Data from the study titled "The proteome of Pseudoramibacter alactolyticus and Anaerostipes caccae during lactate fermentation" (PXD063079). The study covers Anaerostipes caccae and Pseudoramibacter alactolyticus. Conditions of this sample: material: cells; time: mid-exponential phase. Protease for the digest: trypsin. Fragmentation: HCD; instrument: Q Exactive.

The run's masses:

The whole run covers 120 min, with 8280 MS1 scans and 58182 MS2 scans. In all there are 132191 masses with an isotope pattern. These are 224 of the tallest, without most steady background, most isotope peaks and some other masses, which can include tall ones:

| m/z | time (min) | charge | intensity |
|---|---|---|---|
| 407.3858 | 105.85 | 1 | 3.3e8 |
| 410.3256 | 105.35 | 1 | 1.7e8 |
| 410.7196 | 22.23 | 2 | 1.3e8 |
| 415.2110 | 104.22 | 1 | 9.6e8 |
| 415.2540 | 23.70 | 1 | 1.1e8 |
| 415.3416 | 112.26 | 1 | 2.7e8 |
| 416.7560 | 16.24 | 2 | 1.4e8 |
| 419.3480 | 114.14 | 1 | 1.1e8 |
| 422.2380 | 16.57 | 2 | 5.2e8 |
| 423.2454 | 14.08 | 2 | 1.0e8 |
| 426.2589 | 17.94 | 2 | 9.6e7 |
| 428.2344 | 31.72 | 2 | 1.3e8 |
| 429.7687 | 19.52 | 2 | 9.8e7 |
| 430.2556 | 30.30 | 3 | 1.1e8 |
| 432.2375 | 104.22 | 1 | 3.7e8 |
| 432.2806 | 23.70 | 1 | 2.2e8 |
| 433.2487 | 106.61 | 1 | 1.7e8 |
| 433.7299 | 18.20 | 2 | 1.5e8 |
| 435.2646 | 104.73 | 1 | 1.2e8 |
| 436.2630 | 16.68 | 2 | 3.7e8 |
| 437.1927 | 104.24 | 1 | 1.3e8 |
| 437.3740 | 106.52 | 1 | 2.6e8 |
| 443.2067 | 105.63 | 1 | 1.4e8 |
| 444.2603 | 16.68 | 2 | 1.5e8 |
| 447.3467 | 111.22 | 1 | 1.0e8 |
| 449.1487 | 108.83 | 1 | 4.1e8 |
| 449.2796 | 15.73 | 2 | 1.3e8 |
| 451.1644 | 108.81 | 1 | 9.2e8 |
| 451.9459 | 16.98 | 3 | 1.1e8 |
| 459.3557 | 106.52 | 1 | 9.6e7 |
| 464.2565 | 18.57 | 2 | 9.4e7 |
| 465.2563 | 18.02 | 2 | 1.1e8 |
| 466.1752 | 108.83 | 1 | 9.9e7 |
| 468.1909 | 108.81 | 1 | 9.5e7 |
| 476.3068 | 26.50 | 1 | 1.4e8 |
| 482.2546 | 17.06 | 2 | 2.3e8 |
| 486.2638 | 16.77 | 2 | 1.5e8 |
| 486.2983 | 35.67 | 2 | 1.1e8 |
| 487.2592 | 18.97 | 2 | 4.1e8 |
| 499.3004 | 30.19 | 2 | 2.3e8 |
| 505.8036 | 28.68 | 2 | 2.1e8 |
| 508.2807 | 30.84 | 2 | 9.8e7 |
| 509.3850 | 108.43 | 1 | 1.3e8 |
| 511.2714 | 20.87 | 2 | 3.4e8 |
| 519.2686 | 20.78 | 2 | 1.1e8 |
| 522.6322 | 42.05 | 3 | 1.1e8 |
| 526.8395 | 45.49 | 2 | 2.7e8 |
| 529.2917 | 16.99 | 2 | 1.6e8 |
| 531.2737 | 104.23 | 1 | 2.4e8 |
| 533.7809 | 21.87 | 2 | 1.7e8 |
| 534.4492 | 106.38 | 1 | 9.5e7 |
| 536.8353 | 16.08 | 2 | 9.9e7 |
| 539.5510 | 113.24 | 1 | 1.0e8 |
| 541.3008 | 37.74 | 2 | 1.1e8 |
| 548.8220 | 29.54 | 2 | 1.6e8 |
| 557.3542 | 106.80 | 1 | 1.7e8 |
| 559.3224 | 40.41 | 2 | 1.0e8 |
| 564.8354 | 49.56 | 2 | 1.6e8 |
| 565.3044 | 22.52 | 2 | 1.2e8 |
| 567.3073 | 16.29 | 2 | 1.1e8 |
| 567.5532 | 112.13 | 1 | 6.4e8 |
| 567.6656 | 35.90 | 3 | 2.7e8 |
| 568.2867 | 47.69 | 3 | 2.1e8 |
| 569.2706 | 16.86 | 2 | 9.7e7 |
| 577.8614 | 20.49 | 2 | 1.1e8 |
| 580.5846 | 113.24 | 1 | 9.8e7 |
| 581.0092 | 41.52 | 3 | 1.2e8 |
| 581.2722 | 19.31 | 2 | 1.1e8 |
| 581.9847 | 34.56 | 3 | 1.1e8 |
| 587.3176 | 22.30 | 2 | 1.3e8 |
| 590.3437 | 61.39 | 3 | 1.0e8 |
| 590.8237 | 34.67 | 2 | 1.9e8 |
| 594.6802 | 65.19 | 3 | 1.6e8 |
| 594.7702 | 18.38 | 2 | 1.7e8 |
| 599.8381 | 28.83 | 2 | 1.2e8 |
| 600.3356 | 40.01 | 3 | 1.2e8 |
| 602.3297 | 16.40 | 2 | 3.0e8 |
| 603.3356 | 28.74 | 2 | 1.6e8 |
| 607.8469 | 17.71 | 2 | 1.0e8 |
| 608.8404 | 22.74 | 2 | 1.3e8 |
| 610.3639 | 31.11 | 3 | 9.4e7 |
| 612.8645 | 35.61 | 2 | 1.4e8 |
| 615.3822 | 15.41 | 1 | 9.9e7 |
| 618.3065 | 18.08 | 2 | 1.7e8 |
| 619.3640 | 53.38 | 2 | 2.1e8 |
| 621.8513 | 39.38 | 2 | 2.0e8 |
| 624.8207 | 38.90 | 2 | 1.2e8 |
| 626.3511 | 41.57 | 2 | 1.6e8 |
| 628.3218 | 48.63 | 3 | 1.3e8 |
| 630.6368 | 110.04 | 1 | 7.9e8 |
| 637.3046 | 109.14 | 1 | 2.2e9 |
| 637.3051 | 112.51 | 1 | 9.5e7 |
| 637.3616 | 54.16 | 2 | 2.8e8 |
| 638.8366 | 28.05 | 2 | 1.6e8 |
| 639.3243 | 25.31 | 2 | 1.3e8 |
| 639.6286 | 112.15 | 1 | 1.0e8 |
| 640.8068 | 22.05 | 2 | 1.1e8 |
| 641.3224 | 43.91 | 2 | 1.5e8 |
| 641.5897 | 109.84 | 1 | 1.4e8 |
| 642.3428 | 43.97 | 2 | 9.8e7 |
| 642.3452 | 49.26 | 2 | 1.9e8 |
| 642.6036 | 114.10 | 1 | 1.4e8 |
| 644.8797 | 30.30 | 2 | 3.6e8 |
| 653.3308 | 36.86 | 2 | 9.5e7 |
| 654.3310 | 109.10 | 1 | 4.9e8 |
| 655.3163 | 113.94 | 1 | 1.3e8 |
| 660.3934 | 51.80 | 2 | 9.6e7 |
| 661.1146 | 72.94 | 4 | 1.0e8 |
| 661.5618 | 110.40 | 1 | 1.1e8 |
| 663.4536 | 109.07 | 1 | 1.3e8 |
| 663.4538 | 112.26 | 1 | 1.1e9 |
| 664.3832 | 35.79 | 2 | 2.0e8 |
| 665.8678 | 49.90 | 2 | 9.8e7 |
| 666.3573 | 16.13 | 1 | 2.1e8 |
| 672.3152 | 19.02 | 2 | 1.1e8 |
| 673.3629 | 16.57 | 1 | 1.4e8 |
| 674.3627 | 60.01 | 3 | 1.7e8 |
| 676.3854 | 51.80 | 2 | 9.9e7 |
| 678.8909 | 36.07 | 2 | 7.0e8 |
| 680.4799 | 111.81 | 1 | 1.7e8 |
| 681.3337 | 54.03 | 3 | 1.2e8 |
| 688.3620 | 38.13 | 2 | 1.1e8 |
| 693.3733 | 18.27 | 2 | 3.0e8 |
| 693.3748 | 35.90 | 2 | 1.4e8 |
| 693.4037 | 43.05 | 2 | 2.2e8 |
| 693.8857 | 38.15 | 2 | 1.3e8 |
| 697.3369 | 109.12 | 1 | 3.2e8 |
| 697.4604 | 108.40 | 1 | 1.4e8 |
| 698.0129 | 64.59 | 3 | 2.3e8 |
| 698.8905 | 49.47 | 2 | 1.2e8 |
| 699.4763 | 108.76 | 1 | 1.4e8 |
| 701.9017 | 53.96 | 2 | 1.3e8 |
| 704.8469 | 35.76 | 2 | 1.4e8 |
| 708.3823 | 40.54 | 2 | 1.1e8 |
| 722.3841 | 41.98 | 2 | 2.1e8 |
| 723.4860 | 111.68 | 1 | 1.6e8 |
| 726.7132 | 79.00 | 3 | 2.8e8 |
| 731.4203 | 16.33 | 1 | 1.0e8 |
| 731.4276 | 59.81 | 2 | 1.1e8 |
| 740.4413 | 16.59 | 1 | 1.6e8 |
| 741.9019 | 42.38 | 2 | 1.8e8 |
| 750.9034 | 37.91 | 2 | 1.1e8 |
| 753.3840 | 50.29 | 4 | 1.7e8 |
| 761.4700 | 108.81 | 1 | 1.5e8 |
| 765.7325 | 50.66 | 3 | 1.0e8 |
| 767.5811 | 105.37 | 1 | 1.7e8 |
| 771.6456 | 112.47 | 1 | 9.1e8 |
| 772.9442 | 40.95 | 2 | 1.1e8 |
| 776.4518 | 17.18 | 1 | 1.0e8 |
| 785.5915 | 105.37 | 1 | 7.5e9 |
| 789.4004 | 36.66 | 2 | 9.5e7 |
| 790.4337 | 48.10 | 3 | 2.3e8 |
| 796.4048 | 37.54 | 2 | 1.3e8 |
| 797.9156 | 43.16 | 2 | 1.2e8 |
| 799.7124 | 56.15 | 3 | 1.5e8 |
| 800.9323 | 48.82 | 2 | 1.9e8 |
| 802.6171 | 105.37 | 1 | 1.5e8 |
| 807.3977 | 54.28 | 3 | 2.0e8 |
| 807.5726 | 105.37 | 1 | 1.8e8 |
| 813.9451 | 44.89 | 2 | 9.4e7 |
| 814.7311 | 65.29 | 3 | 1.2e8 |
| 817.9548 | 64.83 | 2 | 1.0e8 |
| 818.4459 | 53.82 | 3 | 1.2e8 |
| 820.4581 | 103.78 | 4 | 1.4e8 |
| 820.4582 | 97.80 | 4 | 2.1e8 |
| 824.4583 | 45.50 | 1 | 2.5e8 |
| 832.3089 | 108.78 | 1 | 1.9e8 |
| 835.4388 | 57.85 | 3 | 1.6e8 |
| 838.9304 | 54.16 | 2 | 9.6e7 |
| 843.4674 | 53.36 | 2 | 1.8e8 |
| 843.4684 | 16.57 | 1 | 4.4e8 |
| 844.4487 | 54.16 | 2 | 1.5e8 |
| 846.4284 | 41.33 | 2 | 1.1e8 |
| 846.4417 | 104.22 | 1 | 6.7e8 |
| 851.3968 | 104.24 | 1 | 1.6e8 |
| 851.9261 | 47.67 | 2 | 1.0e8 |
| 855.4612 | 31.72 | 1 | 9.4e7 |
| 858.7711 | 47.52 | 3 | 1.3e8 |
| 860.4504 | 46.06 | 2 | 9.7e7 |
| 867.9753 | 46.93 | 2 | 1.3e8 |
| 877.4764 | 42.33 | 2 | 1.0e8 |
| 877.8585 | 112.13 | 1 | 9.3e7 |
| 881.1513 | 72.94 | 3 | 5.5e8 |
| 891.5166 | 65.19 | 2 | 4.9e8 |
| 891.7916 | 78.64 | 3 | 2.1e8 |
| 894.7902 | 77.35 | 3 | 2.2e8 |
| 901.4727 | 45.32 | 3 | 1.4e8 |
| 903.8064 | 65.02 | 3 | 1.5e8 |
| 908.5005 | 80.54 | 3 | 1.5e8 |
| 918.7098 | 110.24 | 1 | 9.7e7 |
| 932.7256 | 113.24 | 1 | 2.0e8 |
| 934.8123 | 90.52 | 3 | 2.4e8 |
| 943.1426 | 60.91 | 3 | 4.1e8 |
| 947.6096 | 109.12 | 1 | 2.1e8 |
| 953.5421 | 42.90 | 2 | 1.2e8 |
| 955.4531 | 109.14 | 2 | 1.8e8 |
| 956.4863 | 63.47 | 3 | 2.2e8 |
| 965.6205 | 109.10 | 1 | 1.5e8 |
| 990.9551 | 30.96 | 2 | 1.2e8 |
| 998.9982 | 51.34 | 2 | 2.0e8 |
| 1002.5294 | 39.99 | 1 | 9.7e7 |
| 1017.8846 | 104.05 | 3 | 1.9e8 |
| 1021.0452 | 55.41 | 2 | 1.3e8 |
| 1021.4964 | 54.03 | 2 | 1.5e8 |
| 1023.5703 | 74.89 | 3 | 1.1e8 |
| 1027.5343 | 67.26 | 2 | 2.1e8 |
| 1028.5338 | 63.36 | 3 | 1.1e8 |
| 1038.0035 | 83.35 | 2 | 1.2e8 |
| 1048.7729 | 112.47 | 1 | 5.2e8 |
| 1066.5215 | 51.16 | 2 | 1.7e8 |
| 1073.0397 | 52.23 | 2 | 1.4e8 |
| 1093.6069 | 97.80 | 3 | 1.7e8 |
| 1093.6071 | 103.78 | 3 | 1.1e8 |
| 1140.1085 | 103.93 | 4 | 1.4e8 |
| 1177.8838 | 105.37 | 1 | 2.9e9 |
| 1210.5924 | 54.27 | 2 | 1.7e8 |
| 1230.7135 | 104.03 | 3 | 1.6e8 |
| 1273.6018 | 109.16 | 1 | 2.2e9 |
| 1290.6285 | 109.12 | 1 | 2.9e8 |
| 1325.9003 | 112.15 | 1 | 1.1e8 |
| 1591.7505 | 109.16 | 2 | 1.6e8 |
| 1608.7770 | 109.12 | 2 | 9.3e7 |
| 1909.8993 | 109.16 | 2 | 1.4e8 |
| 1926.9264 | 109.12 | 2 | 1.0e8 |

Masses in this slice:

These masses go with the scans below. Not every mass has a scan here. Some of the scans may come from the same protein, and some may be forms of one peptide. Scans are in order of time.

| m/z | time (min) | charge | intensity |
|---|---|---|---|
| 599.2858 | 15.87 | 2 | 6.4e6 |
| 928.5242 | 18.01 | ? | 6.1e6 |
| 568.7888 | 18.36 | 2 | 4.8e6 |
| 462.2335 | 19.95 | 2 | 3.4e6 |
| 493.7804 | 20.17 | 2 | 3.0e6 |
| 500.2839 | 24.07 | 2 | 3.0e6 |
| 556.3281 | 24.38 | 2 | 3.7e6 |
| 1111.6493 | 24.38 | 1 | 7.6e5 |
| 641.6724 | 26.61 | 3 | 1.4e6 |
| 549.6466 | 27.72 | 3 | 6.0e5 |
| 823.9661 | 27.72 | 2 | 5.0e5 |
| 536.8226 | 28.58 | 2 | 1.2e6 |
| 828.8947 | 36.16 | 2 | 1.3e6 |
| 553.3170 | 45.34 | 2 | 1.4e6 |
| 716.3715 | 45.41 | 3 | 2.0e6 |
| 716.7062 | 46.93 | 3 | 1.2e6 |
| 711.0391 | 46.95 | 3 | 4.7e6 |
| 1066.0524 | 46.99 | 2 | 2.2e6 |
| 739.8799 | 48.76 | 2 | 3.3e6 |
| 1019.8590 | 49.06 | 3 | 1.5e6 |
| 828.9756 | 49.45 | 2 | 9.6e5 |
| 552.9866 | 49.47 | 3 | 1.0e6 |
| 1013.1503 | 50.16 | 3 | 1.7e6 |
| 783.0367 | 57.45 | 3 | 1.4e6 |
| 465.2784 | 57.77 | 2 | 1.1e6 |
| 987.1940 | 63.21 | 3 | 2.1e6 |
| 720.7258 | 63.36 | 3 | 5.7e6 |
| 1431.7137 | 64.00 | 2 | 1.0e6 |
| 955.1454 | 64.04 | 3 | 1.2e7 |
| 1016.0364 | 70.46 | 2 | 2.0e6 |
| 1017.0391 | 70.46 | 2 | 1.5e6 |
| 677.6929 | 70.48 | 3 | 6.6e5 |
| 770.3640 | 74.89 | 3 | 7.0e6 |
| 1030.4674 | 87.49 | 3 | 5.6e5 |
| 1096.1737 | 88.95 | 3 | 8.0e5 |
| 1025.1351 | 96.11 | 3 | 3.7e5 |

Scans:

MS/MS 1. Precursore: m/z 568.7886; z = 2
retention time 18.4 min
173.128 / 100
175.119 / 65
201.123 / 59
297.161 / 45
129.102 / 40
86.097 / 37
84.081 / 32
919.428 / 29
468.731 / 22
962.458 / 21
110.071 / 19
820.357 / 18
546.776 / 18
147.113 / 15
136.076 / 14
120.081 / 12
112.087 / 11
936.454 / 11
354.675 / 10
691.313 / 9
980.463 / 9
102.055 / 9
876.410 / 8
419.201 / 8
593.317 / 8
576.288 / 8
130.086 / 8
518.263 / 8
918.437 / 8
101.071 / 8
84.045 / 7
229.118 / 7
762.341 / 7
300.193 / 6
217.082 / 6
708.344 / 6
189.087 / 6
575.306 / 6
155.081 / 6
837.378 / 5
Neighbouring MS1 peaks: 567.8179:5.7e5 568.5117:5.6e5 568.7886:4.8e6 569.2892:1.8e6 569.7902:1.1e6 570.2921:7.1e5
Top hit: TVVEDFRDR (very strong)
Protein: Phosphoenolpyruvate-protein phosphotransferase (ptsP, E6MJ15)
Interpreted peaks:
84.045  E-H2O immonium
102.055  E immonium
112.087  R-NH3 immonium
120.081  F immonium
173.128  a2
175.119  y1
201.123  b2
229.118  internal-VE
297.161  y4^2+
300.193  b3
354.675  y5^2+
419.201  y6^2+
468.731  y7^2+
518.263  y8^2+
575.306  y4-H2O
576.288  y4-NH3
593.317  y4
691.313  y5-NH3
708.344  y5
820.357  y6-NH3
837.378  y6
918.437  y7-H2O
919.428  y7-NH3
936.454  y7
962.458  b8

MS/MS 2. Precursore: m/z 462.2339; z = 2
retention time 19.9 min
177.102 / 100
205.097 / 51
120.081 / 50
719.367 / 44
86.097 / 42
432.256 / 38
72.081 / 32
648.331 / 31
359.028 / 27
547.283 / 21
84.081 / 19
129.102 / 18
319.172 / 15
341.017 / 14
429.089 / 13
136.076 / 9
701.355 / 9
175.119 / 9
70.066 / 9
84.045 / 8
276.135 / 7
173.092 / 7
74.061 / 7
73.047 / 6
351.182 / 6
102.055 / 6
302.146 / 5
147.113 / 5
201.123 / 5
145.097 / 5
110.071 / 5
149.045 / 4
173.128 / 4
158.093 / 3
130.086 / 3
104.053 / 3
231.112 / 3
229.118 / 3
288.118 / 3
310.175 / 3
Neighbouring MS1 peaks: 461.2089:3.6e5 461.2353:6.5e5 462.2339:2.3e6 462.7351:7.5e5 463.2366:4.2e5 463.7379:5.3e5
Top hit: GFATDIGSR (very strong)
Protein: Phosphoenolpyruvate-protein phosphotransferase (ptsP, E6MJ15)
Interpreted peaks:
74.061  T immonium
86.097  L/I immonium
120.081  F immonium
145.097  internal-AT-CO
158.093  y1-NH3
173.092  internal-AT
175.119  y1
177.102  a2
201.123  internal-DI-CO
205.097  b2
229.118  internal-DI
276.135  b3
288.118  internal-ATD
302.146  y3-NH3
319.172  y3
351.182  y7-H2O^2+
432.256  y4
547.283  y5
648.331  y6
701.355  y7-H2O
719.367  y7

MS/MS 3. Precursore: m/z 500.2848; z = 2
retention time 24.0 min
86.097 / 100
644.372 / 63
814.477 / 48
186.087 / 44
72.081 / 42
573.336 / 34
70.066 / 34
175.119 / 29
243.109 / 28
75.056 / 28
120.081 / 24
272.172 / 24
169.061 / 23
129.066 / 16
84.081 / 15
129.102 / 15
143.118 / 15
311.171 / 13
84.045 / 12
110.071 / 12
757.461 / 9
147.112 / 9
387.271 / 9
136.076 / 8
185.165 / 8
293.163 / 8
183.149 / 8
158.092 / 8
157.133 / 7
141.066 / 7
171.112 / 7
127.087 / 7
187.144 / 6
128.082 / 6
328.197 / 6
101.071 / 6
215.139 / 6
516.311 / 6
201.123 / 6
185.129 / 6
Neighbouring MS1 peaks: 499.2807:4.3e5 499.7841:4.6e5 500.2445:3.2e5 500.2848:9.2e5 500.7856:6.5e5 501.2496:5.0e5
Top hit: GQGIAGELVR (very strong)
Protein: N-acetyltransferase domain-containing protein (HMP0721_2137, E6MJF2)
Interpreted peaks:
72.081  V immonium
84.045  E-H2O immonium
86.097  L/I immonium
101.071  Q immonium
129.066  internal-AG
143.118  internal-GI-CO
157.133  internal-IA-CO
158.092  a2
169.061  b2-NH3
171.112  internal-GI
175.119  y1
185.129  internal-IA
186.087  b2
243.109  b3
387.271  y3
516.311  y4
573.336  y5
644.372  y6
757.461  y7
814.477  y8

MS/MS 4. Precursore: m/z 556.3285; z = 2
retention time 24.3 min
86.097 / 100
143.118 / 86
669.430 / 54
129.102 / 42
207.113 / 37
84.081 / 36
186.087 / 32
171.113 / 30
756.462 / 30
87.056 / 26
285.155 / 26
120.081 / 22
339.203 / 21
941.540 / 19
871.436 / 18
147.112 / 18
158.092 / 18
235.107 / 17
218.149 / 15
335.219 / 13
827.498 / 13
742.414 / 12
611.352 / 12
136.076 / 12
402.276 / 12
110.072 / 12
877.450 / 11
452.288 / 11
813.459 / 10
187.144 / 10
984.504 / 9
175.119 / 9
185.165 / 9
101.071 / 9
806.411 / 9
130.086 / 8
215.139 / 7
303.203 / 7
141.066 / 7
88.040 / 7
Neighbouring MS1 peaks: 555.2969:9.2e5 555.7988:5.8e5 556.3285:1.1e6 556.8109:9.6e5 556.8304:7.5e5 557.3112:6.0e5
Top hit: GINASPGIAIAK (very strong)
Protein: Phosphoenolpyruvate-protein phosphotransferase (ptsP, E6MJ15)
Interpreted peaks:
84.081  K-NH3 immonium
86.097  L/I immonium
87.056  N immonium
129.102  y1-H2O
130.086  y1-NH3
143.118  a2
147.112  y1
158.092  internal-NA-CO
171.113  b2
186.087  internal-NA
218.149  y2
285.155  b3
335.219  y7^2+
339.203  internal-PGIA
402.276  y4
452.288  internal-PGIAI
669.430  y7
756.462  y8
827.498  y9
941.540  y10

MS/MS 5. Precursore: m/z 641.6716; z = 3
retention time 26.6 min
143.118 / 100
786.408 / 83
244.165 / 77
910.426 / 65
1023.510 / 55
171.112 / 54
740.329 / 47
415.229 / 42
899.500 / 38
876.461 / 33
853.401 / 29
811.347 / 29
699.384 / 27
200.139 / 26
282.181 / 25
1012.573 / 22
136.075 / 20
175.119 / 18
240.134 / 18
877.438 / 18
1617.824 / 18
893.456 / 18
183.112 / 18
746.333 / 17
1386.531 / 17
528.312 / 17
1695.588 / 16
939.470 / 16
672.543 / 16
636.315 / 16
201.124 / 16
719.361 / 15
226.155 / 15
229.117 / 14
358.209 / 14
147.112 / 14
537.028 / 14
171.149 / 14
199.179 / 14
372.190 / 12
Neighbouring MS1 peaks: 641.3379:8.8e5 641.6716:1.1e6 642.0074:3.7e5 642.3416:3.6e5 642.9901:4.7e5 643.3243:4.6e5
Top hit: AVTTDGHEVILSGNIGNPK isolated at M+1 (very strong)
Protein: Phosphoenolpyruvate-protein phosphotransferase (ptsP, E6MJ15)
Interpreted peaks:
143.118  a2
147.112  y1
171.112  b2
183.112  internal-VT-H2O
201.124  internal-VT
226.155  y2-H2O
229.117  internal-EV
244.165  y2
358.209  y3
372.190  internal-LSGN
415.229  y4
528.312  y5
699.384  y7
786.408  y8
811.347  b8
899.500  y9
910.426  b9
1012.573  y10
1023.510  b10

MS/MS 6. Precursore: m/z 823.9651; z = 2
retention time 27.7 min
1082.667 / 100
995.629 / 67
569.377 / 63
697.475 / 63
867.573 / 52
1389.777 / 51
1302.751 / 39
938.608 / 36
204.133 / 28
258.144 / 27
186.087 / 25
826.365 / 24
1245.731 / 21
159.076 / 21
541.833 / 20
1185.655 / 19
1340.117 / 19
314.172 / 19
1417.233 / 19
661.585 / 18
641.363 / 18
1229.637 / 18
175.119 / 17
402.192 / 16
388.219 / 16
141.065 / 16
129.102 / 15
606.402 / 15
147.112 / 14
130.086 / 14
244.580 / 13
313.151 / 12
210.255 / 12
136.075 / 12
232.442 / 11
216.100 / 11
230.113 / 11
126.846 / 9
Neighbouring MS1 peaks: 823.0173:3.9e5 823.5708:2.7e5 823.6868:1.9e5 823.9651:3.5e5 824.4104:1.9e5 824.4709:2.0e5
Top hit: SAVSGYSGAAVKPIALR (very strong)
Protein: Dihydroorotate dehydrogenase B (NAD(+)), catalytic subunit (HMP0721_0281, E6ME48)
Interpreted peaks:
136.075  Y immonium
141.065  b2-H2O
159.076  b2
175.119  y1
258.144  b3
402.192  b5
541.833  y11^2+
569.377  y5
697.475  y6
867.573  y8
938.608  y9
995.629  y10
1082.667  y11
1245.731  y12
1302.751  y13
1389.777  y14

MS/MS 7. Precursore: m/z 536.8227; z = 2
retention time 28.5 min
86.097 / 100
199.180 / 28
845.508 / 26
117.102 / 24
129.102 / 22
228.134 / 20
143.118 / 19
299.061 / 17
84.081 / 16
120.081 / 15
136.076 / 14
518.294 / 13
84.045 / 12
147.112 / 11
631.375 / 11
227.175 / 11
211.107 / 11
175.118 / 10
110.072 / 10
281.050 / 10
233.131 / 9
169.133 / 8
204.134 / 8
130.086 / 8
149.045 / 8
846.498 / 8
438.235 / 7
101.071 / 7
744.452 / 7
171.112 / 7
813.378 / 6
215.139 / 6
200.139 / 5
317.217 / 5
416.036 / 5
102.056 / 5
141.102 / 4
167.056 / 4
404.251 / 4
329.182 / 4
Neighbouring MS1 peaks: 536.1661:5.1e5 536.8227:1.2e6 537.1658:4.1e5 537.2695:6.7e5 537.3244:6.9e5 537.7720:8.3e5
Top hit: VQTLINSLGK (very strong)
Protein: Citrate synthase (HMP0721_0552, E6MEW9)
Interpreted peaks:
84.045  Q-NH3 immonium
84.081  K-NH3 immonium
86.097  L/I immonium
101.071  Q immonium
129.102  y1-H2O
130.086  y1-NH3
143.118  internal-LG-CO
147.112  y1
171.112  internal-LG
199.180  internal-LI-CO
200.139  a2
204.134  y2
211.107  b2-NH3
215.139  internal-TL
227.175  internal-LI
228.134  b2
317.217  y3
329.182  b3
404.251  y4
518.294  y5
631.375  y6
744.452  y7
845.508  y8

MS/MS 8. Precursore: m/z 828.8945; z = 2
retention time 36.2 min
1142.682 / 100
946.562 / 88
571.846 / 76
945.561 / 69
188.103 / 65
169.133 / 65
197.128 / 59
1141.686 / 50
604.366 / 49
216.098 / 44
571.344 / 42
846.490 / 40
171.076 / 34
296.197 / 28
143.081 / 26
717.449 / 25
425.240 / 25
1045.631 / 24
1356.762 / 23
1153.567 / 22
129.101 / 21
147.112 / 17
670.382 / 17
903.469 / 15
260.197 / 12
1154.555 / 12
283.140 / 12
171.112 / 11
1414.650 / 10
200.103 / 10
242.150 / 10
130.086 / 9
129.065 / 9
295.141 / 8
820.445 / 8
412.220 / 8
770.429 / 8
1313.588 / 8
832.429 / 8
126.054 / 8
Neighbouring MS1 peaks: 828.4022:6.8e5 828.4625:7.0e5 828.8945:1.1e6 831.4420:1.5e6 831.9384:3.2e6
Top hit: VAATC(+57.02)SYAQTWLER isolated at M+1 (moderate)
Protein: N-acetyltransferase domain-containing protein (HMP0721_2137, E6MJF2), if the peptide is right
Interpreted peaks:
171.112  b2
242.150  b3
832.429  y6
903.469  y7
1153.567  y9
1313.588  y10
1414.650  y11

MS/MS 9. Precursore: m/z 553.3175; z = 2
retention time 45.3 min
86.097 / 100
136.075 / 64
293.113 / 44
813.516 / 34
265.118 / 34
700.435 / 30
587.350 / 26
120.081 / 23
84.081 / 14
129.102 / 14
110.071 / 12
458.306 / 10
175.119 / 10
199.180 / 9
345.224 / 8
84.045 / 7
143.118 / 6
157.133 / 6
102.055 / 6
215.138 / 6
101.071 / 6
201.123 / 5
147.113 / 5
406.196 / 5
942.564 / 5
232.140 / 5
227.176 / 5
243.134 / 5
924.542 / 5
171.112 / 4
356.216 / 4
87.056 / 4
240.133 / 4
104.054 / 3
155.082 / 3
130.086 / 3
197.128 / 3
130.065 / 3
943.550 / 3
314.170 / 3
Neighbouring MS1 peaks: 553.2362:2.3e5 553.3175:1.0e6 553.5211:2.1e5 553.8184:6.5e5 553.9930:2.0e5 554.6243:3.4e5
Top hit: YEIIELIGR (very strong)
Protein: non-specific serine/threonine protein kinase (HMP0721_2079, E6MJ94)
Interpreted peaks:
84.045  E-H2O immonium
86.097  L/I immonium
102.055  E immonium
136.075  Y immonium
143.118  internal-IG-CO
171.112  internal-IG
175.119  y1
199.180  internal-II-CO
215.138  internal-EI-CO
227.176  internal-II
232.140  y2
243.134  internal-EI
265.118  a2
293.113  b2
345.224  y3
356.216  internal-EII
406.196  b3
458.306  y4
587.350  y5
700.435  y6
813.516  y7
924.542  y8-H2O
942.564  y8

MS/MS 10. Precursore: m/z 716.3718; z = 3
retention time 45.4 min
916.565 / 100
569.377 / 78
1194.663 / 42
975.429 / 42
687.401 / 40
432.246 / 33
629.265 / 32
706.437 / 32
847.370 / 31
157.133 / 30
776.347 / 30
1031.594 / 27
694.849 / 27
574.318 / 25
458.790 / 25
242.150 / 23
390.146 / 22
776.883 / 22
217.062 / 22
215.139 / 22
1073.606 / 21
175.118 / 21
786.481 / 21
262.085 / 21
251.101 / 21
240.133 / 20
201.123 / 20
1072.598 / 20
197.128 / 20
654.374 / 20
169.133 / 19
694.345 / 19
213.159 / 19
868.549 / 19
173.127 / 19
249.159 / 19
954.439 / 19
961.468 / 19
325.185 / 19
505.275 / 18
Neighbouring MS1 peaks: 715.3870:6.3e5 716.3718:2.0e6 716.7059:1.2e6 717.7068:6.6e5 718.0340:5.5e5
Top hit: M(+15.99)NQTVSYLYDPLHPAILR (very strong)
Protein: Phosphoenolpyruvate-protein phosphotransferase (ptsP, E6MJ15)
Interpreted peaks:
175.118  y1
262.085  b2
390.146  b3
458.790  y8^2+
569.377  y5
654.374  y11^2+
706.437  y6
916.565  y8
1031.594  y9
1194.663  y10

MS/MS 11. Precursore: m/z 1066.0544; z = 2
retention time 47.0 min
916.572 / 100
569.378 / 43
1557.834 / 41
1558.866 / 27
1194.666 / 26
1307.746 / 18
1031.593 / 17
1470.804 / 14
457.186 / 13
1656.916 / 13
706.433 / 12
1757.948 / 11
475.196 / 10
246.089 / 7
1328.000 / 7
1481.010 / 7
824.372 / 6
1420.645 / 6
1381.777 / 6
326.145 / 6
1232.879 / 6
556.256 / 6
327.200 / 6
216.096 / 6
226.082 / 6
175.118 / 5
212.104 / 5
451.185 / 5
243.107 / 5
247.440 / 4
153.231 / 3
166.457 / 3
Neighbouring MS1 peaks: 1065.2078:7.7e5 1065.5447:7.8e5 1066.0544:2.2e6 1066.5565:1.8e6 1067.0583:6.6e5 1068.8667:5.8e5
Relative to scan 10, this peptide measures about 16.00 Da lighter. Shared peaks include scan 10's y1, y5, y6, y8, y9 and y10. Shifted by that mass: scan 10's b2 to 246.089.
Top hit: MNQTVSYLYDPLHPAILR (very strong)
Protein: Phosphoenolpyruvate-protein phosphotransferase (ptsP, E6MJ15)
Interpreted peaks:
175.118  y1
243.107  internal-NQ
246.089  b2
457.186  b4-H2O
475.196  b4
556.256  b5-H2O
569.378  y5
706.433  y6
824.372  b7
916.572  y8
1031.593  y9
1194.666  y10
1307.746  y11
1470.804  y12
1557.834  y13
1656.916  y14
1757.948  y15

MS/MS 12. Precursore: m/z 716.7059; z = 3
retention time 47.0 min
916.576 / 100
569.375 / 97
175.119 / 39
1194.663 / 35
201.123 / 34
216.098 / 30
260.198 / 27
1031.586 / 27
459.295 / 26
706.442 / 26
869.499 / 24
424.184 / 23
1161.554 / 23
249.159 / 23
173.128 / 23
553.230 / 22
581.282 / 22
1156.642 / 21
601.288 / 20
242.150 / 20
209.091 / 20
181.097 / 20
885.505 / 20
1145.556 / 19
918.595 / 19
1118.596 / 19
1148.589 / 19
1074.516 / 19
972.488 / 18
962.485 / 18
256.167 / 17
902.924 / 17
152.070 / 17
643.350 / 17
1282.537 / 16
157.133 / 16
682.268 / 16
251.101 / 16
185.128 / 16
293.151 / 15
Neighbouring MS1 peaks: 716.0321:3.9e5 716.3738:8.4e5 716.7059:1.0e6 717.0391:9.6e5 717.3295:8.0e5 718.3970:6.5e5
Top hit: M(+15.99)NQTVSYLYDPLHPAILR isolated at M+1 (strong)
Protein: Phosphoenolpyruvate-protein phosphotransferase (ptsP, E6MJ15)
Interpreted peaks:
175.119  y1
569.375  y5
706.442  y6
916.576  y8
1031.586  y9
1194.663  y10

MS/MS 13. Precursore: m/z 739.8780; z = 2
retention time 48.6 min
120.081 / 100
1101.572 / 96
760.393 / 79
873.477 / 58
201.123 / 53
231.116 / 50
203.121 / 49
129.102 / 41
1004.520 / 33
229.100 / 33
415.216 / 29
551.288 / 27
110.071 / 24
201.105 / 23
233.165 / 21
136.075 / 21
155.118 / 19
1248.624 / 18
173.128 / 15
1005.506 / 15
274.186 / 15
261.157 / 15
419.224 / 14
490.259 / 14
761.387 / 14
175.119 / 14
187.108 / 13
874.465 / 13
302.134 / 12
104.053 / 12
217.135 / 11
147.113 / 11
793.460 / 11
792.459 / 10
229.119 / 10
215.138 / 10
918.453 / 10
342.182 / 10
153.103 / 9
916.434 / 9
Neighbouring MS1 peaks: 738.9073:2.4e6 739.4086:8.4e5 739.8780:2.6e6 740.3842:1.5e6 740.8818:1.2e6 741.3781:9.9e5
Top hit: VMFPMIGNVSEVR (very strong)
Protein: Phosphoenolpyruvate-protein phosphotransferase (ptsP, E6MJ15)
Interpreted peaks:
104.053  M immonium
120.081  F immonium
175.119  y1
187.108  internal-VS
201.105  internal-PM-CO
201.123  internal-EV-CO
203.121  a2
229.100  internal-PM
229.119  internal-EV
231.116  b2
274.186  y2
342.182  internal-PMI
415.216  internal-VSEV
490.259  y4
551.288  y10^2+
760.393  y7
873.477  y8
1004.520  y9
1101.572  y10
1248.624  y11

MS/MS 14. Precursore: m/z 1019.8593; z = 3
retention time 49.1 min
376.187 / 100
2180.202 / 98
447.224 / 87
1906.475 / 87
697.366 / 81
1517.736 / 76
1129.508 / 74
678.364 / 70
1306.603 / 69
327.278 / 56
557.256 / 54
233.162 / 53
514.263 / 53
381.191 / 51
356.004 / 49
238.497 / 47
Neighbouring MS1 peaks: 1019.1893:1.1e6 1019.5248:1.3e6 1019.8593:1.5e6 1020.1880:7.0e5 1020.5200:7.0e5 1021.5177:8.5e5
Top hit: FLDIAHFAEVKPAVNQMETHVFQQQK isolated at M+2 (weak)
Protein: Oxidoreductase, aldo/keto reductase family protein (HMP0721_2384, E6MK48), if the peptide is right
Interpreted peaks:
233.162  a2
376.187  b3
447.224  internal-FAEV
514.263  y4-NH3
678.364  y5
697.366  b6
1517.736  y12

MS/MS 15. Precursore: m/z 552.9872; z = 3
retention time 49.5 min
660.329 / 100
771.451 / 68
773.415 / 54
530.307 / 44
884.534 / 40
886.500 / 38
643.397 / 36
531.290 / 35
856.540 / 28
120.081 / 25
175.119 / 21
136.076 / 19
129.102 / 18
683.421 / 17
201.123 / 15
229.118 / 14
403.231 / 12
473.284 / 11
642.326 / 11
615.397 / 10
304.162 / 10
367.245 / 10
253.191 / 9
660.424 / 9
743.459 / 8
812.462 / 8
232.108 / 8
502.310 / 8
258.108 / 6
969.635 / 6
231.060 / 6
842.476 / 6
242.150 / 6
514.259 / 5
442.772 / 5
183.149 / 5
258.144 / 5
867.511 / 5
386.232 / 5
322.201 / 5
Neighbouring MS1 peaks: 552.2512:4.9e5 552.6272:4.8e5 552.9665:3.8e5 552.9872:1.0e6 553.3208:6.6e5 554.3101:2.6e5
Top hit: RPIYLQLIEQVER (very strong)
Protein: Transcriptional regulator, GntR family (HMP0721_0134, E6MDQ2)
Interpreted peaks:
136.076  Y immonium
175.119  y1
201.123  internal-VE-CO
229.118  internal-VE
242.150  internal-LQ
258.108  internal-EQ
304.162  y2
322.201  b5^2+
367.245  b3
386.232  b6^2+
403.231  y3
442.772  b7^2+
502.310  a4
514.259  y4-NH3
530.307  b4
531.290  y4
615.397  a5
642.326  y5-H2O
643.397  b5
660.329  y5
743.459  a6
771.451  b6
773.415  y6
856.540  a7
867.511  b7-NH3
884.534  b7
886.500  y7

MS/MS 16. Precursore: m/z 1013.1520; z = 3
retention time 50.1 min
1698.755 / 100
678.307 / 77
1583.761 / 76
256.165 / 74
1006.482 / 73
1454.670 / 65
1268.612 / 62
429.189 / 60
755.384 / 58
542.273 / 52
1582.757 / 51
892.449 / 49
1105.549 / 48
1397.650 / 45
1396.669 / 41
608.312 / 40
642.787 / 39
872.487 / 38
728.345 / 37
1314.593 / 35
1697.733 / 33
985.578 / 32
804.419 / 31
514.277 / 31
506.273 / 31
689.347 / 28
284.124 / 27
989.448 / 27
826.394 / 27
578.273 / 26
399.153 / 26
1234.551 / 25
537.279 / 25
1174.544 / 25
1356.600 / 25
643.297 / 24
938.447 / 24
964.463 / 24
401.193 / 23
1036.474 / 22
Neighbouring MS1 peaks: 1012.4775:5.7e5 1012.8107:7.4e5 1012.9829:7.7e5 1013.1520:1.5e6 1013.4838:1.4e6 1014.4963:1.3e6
Top hit: no reliable match

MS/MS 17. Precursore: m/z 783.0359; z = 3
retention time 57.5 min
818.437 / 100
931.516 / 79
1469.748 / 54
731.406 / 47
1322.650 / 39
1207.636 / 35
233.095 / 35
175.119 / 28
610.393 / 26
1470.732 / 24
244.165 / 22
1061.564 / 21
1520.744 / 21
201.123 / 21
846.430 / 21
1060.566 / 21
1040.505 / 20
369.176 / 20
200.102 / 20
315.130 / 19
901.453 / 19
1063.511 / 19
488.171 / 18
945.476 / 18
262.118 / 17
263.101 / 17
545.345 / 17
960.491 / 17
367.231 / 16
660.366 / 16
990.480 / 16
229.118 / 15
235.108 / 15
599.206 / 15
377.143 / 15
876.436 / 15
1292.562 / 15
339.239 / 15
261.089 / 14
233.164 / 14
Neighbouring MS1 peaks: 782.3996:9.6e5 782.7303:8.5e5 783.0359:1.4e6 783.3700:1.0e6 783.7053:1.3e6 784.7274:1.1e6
Top hit: MEQNFDIFDFELSADEIKR (very strong)
Protein: Oxidoreductase, aldo/keto reductase family protein (HMP0721_2384, E6MK48)
Interpreted peaks:
175.119  y1
201.123  internal-LS
229.118  internal-DI
233.095  a2
235.108  internal-FD-CO
261.089  b2
262.118  internal-NF
263.101  internal-FD
377.143  internal-NFD
545.345  y4
660.366  y5
731.406  y6
818.437  y7
931.516  y8
1060.566  y9
1061.564  y9 13C
1207.636  y10
1322.650  y11
1469.748  y12

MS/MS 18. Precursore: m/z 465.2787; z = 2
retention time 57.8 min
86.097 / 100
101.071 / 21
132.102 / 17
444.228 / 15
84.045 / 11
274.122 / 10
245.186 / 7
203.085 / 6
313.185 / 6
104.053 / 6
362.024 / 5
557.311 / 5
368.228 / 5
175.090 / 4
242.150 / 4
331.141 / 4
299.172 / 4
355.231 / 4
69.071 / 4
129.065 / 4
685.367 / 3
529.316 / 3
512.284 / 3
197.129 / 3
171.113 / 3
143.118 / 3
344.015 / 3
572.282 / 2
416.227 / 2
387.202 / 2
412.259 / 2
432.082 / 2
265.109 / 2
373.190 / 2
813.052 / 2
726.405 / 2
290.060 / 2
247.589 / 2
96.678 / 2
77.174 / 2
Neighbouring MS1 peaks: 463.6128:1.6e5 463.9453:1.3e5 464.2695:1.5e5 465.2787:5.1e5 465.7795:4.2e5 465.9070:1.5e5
Top hit: MAALGIQIL (very strong)
Protein: Phosphoenolpyruvate-protein phosphotransferase (ptsP, E6MJ15)
Interpreted peaks:
84.045  Q-NH3 immonium
86.097  L/I immonium
101.071  Q immonium
104.053  M immonium
132.102  y1
143.118  internal-LG-CO
171.113  internal-LG
175.090  a2
203.085  b2
242.150  internal-IQ
245.186  y2
274.122  b3
299.172  internal-GIQ
313.185  internal-AALG
355.231  y3-H2O
387.202  b4
444.228  b5
529.316  a6
557.311  b6
685.367  b7

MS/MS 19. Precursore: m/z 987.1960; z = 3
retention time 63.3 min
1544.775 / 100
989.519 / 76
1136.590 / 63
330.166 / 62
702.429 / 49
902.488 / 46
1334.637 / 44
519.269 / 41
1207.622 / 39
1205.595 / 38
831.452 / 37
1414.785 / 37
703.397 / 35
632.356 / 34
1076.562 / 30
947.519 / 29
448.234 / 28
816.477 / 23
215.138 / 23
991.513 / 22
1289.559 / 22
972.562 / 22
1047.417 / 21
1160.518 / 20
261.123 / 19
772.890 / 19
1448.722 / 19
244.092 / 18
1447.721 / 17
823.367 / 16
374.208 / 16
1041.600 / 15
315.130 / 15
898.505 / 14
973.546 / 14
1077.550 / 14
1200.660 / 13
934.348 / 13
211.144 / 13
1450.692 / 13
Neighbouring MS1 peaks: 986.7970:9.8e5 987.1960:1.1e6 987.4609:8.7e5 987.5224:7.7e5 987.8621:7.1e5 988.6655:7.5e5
Top hit: TLDIGGDKKLPYLPLEEEMNPFLGLR isolated at M+1 (strong)
Protein: Phosphoenolpyruvate-protein phosphotransferase (ptsP, E6MJ15)
Interpreted peaks:
211.144  internal-LP
215.138  b2
261.123  internal-PY
330.166  b3
374.208  internal-LPY
702.429  y6
772.890  y13^2+
816.477  y7
947.519  y8
1041.600  b10
1076.562  y9
1205.595  y10
1334.637  y11
1414.785  b13
1447.721  y12
1448.722  y12 13C
1544.775  y13

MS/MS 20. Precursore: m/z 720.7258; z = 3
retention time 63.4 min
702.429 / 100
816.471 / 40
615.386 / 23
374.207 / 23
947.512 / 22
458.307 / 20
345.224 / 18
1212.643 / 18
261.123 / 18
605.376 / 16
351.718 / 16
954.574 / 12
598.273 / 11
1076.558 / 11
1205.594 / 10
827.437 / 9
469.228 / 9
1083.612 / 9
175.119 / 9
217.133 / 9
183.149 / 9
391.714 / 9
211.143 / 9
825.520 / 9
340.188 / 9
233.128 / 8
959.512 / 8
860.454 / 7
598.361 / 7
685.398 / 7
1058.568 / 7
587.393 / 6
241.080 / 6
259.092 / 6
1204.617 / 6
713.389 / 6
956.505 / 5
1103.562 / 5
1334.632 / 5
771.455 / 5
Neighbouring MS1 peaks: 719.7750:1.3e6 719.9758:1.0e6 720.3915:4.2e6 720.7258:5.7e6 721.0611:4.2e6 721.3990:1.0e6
Top hit: KLPYLPLEEEMNPFLGLR isolated at M+1 (very strong)
Protein: Phosphoenolpyruvate-protein phosphotransferase (ptsP, E6MJ15)
Interpreted peaks:
175.119  y1
183.149  internal-LP-CO
211.143  internal-LP
233.128  internal-PY-CO
241.080  internal-EE-H2O
259.092  internal-EE
261.123  internal-PY
340.188  internal-PLE
345.224  y3
351.718  y6^2+
374.207  internal-LPY
458.307  y4
469.228  internal-PLEE
587.393  a5
598.273  internal-PLEEE
598.361  b5-NH3
605.376  y5
615.386  b5
685.398  y6-NH3
702.429  y6
713.389  internal-PYLPLE
816.471  y7
825.520  b7
947.512  y8
1076.558  y9
1083.612  b9
1205.594  y10
1212.643  b10
1334.632  y11

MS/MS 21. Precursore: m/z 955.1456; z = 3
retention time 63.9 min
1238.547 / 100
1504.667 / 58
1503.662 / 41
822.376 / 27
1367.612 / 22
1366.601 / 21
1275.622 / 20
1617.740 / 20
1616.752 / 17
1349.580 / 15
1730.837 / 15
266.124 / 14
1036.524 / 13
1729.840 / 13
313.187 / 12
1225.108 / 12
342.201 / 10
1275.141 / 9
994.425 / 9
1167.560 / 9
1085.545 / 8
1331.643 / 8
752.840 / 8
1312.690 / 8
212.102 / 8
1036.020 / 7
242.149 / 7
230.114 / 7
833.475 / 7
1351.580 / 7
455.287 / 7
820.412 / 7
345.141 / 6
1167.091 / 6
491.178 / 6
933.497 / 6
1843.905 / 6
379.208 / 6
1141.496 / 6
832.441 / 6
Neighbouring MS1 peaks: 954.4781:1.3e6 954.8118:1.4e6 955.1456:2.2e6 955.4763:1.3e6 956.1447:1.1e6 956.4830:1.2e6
Top hit: ALQTDYVDLLLIHQPFGDYYGTYR isolated at M+2 (very strong)
Protein: Oxidoreductase, aldo/keto reductase family protein (HMP0721_2384, E6MK48)
Interpreted peaks:
212.102  internal-QT-H2O
230.114  internal-QT
242.149  internal-LQ
266.124  internal-HQ
313.187  b3
342.201  internal-DLL
345.141  internal-QTD
379.208  internal-IHQ
455.287  internal-DLLL
822.376  y6
994.425  y8
1036.020  y17^2+
1036.524  y17^2+ 13C
1085.545  y18^2+
1141.496  y9
1167.091  y19^2+
1238.547  y10
1349.580  y11-NH3
1366.601  y11
1367.612  y11 13C
1503.662  y12
1504.667  y12 13C
1616.752  y13
1729.840  y14
1730.837  y14 13C

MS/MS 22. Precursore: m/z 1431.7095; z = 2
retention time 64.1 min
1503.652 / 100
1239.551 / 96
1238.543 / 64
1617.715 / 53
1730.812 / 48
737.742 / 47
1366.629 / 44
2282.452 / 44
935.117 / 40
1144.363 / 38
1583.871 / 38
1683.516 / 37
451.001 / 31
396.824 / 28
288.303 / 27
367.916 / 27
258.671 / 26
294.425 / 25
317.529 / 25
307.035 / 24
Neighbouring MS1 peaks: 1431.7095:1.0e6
Top hit: ALQTDYVDLLLIHQPFGDYYGTYR isolated at M+1 (weak)
Protein: Oxidoreductase, aldo/keto reductase family protein (HMP0721_2384, E6MK48), if the peptide is right
Interpreted peaks:
1238.543  y10
1239.551  y10 13C
1366.629  y11
1503.652  y12

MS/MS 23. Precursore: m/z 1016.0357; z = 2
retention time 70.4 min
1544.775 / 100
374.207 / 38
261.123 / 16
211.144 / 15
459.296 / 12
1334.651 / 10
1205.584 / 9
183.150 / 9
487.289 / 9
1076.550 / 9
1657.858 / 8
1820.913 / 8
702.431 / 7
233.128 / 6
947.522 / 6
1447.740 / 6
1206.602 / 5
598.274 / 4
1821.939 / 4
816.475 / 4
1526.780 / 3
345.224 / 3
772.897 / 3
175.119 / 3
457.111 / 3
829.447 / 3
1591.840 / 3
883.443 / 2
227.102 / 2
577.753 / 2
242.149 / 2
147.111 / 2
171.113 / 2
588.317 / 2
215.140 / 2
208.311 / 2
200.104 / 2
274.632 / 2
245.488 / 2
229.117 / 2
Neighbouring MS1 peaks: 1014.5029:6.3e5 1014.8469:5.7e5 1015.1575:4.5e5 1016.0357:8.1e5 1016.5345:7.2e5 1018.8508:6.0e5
Top hit: LPYLPLEEEMNPFLGLR (very strong)
Protein: Phosphoenolpyruvate-protein phosphotransferase (ptsP, E6MJ15)
Interpreted peaks:
171.113  internal-LG
175.119  y1
183.150  a2
211.144  b2
233.128  internal-PY-CO
261.123  internal-PY
345.224  y3
374.207  b3
459.296  a4
487.289  b4
598.274  internal-PLEEE
702.431  y6
772.897  y13^2+
816.475  y7
829.447  y14^2+
947.522  y8
1076.550  y9
1205.584  y10
1334.651  y11
1447.740  y12
1526.780  y13-H2O
1544.775  y13
1657.858  y14
1820.913  y15

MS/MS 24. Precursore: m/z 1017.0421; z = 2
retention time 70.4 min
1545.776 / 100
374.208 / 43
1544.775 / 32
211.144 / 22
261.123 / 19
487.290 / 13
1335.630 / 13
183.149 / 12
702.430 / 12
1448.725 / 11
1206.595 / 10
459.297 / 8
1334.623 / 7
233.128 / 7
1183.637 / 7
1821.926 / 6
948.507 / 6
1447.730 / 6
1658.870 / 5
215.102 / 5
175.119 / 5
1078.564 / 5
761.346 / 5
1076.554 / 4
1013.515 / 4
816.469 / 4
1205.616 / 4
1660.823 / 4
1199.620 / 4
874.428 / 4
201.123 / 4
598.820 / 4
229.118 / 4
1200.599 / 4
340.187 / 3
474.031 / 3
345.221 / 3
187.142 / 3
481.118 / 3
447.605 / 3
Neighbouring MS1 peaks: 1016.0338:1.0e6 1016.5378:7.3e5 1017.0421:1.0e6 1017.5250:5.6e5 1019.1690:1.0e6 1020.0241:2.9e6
Top hit: LPYLPLEEEMNPFLGLR isolated at M+2 (very strong)
Protein: Phosphoenolpyruvate-protein phosphotransferase (ptsP, E6MJ15)
Interpreted peaks:
175.119  y1
183.149  a2
211.144  b2
233.128  internal-PY-CO
261.123  internal-PY
340.187  internal-PLE
345.221  y3
374.208  b3
459.297  a4
487.290  b4
702.430  y6
816.469  y7
1076.554  y9
1334.623  y11
1335.630  y11 13C
1447.730  y12
1448.725  y12 13C
1544.775  y13
1545.776  y13 13C

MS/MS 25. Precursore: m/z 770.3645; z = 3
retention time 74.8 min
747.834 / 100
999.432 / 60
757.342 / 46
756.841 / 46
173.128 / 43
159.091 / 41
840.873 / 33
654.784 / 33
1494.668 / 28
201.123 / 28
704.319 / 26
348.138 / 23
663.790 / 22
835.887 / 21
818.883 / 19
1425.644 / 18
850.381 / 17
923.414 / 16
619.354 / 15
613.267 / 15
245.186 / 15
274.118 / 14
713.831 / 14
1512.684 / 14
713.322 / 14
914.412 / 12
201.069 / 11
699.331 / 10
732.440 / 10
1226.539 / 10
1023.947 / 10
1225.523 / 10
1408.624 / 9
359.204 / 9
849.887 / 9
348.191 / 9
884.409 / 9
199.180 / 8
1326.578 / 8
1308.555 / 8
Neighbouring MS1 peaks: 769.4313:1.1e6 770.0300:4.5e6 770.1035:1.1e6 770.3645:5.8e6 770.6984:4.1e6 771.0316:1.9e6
Top hit: SLFFDHHDPETVSWFMSIL isolated at M+1 (very strong)
Protein: Oxidoreductase, aldo/keto reductase family protein (HMP0721_2384, E6MK48)
Interpreted peaks:
159.091  W immonium
173.128  a2
201.123  b2
245.186  y2
274.118  internal-SW
348.191  b3
613.267  b10^2+
654.784  b11-H2O^2+
663.790  b11^2+
704.319  b12-H2O^2+
713.322  b12^2+
747.834  b13-H2O^2+
756.841  b13^2+
757.342  b13^2+ 13C
840.873  b14-H2O^2+
849.887  b14^2+
850.381  b14^2+ 13C
884.409  b7
914.412  b15-H2O^2+
923.414  b15^2+
999.432  b8
1225.523  b10
1308.555  b11-H2O
1326.578  b11
1425.644  b12
1494.668  b13-H2O
1512.684  b13

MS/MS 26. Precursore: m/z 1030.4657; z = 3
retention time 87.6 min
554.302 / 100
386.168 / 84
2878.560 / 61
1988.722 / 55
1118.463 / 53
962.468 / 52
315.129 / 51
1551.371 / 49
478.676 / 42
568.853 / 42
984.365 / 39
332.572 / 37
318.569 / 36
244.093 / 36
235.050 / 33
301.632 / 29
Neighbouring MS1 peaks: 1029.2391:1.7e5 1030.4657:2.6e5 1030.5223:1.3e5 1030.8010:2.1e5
Top hit: NAEAITQQIVDQFYAM(+15.99)FDAMDDPYFK isolated at M+2 (very weak); alternatively NAEAITQQIVDQFYAMFDAM(+15.99)DDPYFK isolated at M+2 (very weak)
Positional isomers that this scan does not fully resolve.
Protein: Phosphoenolpyruvate-protein phosphotransferase (ptsP, E6MJ15), if the peptide is right
Interpreted peaks for the first candidate:
315.129  b3
386.168  b4
554.302  y4

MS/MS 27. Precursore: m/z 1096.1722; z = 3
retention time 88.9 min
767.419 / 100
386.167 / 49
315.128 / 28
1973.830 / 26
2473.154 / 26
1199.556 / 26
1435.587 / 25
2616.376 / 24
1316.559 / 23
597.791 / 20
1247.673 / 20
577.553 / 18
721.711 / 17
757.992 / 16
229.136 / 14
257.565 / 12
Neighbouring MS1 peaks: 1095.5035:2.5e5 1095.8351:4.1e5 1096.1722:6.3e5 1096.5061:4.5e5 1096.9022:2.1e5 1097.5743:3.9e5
Top hit: NAEAITQQIVDQFYAMFDAMDDPYFKGR isolated at M+2 (weak); alternatively NAEAITQQ(+0.98)IVDQFYAMFDAMDDPYFKGR isolated at M+1 (very weak); alternatively NAEAITQ(+0.98)QIVDQFYAMFDAMDDPYFKGR isolated at M+1 (very weak); alternatively NAEAITQQIVDQ(+0.98)FYAMFDAMDDPYFKGR isolated at M+1 (very weak)
A deamidated peptide is hard to tell from a heavier isotope of the unmodified one.
Protein: Phosphoenolpyruvate-protein phosphotransferase (ptsP, E6MJ15), if the peptide is right
Interpreted peaks for the first candidate:
315.128  b3
386.167  b4
767.419  y6
1199.556  y10
1973.830  y16

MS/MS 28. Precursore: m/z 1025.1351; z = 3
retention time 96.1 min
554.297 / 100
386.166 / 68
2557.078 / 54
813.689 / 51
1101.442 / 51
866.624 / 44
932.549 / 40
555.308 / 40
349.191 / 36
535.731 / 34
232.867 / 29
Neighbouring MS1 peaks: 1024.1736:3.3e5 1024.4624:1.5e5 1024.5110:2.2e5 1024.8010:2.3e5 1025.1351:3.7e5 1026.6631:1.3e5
Top hit: NAEAITQQIVDQFYAMFDAMDDPYFK isolated at M+2 (weak)
Protein: Phosphoenolpyruvate-protein phosphotransferase (ptsP, E6MJ15), if the peptide is right
Interpreted peaks:
386.166  b4
554.297  y4
1101.442  y9

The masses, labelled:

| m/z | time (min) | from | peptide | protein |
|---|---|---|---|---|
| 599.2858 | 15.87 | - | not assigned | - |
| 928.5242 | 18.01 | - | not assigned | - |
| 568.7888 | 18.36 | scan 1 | TVVEDFRDR | ptsP |
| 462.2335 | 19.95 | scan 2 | GFATDIGSR | ptsP |
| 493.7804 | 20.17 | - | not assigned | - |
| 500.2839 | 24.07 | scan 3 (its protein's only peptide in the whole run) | GQGIAGELVR | N-acetyltransferase domain-containing protein (E6MJF2) (rests on one peptide) |
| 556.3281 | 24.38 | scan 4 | GINASPGIAIAK | ptsP |
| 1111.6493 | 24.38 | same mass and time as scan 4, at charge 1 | GINASPGIAIAK | ptsP |
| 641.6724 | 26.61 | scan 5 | AVTTDGHEVILSGNIGNPK isolated at M+1 | ptsP |
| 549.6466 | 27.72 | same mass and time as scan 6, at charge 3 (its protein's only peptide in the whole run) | SAVSGYSGAAVKPIALR | Dihydroorotate dehydrogenase B (NAD(+)), catalytic subunit (E6ME48) (rests on one peptide) |
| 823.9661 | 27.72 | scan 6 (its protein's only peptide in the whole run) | SAVSGYSGAAVKPIALR | Dihydroorotate dehydrogenase B (NAD(+)), catalytic subunit (E6ME48) (rests on one peptide) |
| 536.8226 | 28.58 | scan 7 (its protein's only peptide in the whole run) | VQTLINSLGK | Citrate synthase (E6MEW9) (rests on one peptide) |
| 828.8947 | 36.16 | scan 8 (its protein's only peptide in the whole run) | VAATC(+57.02)SYAQTWLER isolated at M+1 (uncertain) | N-acetyltransferase domain-containing protein (E6MJF2), if the peptide is right (rests on one peptide) |
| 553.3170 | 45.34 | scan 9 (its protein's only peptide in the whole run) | YEIIELIGR | non-specific serine/threonine protein kinase (E6MJ94) (rests on one peptide) |
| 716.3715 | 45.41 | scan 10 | M(+15.99)NQTVSYLYDPLHPAILR | ptsP |
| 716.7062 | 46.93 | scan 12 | M(+15.99)NQTVSYLYDPLHPAILR isolated at M+1 | ptsP |
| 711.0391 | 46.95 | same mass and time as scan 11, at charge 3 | MNQTVSYLYDPLHPAILR | ptsP |
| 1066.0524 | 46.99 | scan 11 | MNQTVSYLYDPLHPAILR | ptsP |
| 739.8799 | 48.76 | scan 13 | VMFPMIGNVSEVR | ptsP |
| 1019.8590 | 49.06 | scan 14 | FLDIAHFAEVKPAVNQMETHVFQQQK isolated at M+2 (uncertain) | Oxidoreductase, aldo/keto reductase family protein (E6MK48), if the peptide is right |
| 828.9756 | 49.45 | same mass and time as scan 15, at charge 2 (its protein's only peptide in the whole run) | RPIYLQLIEQVER | Transcriptional regulator, GntR family (E6MDQ2) (rests on one peptide) |
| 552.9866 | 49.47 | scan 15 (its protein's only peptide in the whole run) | RPIYLQLIEQVER | Transcriptional regulator, GntR family (E6MDQ2) (rests on one peptide) |
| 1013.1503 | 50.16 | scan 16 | not assigned | - |
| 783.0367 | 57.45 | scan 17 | MEQNFDIFDFELSADEIKR | Oxidoreductase, aldo/keto reductase family protein (E6MK48) |
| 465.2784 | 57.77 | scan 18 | MAALGIQIL | ptsP |
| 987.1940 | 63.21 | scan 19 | TLDIGGDKKLPYLPLEEEMNPFLGLR isolated at M+1 | ptsP |
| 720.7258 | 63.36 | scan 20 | KLPYLPLEEEMNPFLGLR isolated at M+1 | ptsP |
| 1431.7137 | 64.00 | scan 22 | ALQTDYVDLLLIHQPFGDYYGTYR isolated at M+1 (uncertain) | Oxidoreductase, aldo/keto reductase family protein (E6MK48), if the peptide is right |
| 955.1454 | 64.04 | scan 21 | ALQTDYVDLLLIHQPFGDYYGTYR isolated at M+2 | Oxidoreductase, aldo/keto reductase family protein (E6MK48) |
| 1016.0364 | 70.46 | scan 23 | LPYLPLEEEMNPFLGLR | ptsP |
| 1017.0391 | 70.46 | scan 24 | LPYLPLEEEMNPFLGLR isolated at M+2 | ptsP |
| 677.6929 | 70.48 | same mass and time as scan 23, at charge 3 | LPYLPLEEEMNPFLGLR | ptsP |
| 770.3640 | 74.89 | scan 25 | SLFFDHHDPETVSWFMSIL isolated at M+1 | Oxidoreductase, aldo/keto reductase family protein (E6MK48) |
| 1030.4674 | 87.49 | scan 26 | NAEAITQQIVDQFYAM(+15.99)FDAMDDPYFK isolated at M+2 (only a guess) | ptsP, if the peptide is right |
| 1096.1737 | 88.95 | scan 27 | NAEAITQQIVDQFYAMFDAMDDPYFKGR isolated at M+2 (only a guess) | ptsP, if the peptide is right |
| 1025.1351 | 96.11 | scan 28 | NAEAITQQIVDQFYAMFDAMDDPYFK isolated at M+2 (uncertain) | ptsP, if the peptide is right |

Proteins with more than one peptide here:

- Scans 1, 2, 4, 5, 10, 11, 12, 13, 18, 19, 20, 23 and 24: 10 peptides of Phosphoenolpyruvate-protein phosphotransferase (ptsP, E6MJ15). These scans cover residues 5-16, 177-185, 260-278, 318-326, 333-358, 388-400, 466-483 and 570-578 of its 578 residues. Scans 26, 27 and 28 may belong here too.
- Scans 17, 21 and 25: 3 peptides of Oxidoreductase, aldo/keto reductase family protein (HMP0721_2384, E6MK48). These scans cover residues 94-117, 234-252 and 261-279 of its 279 residues. Scans 14 and 22 may belong here too.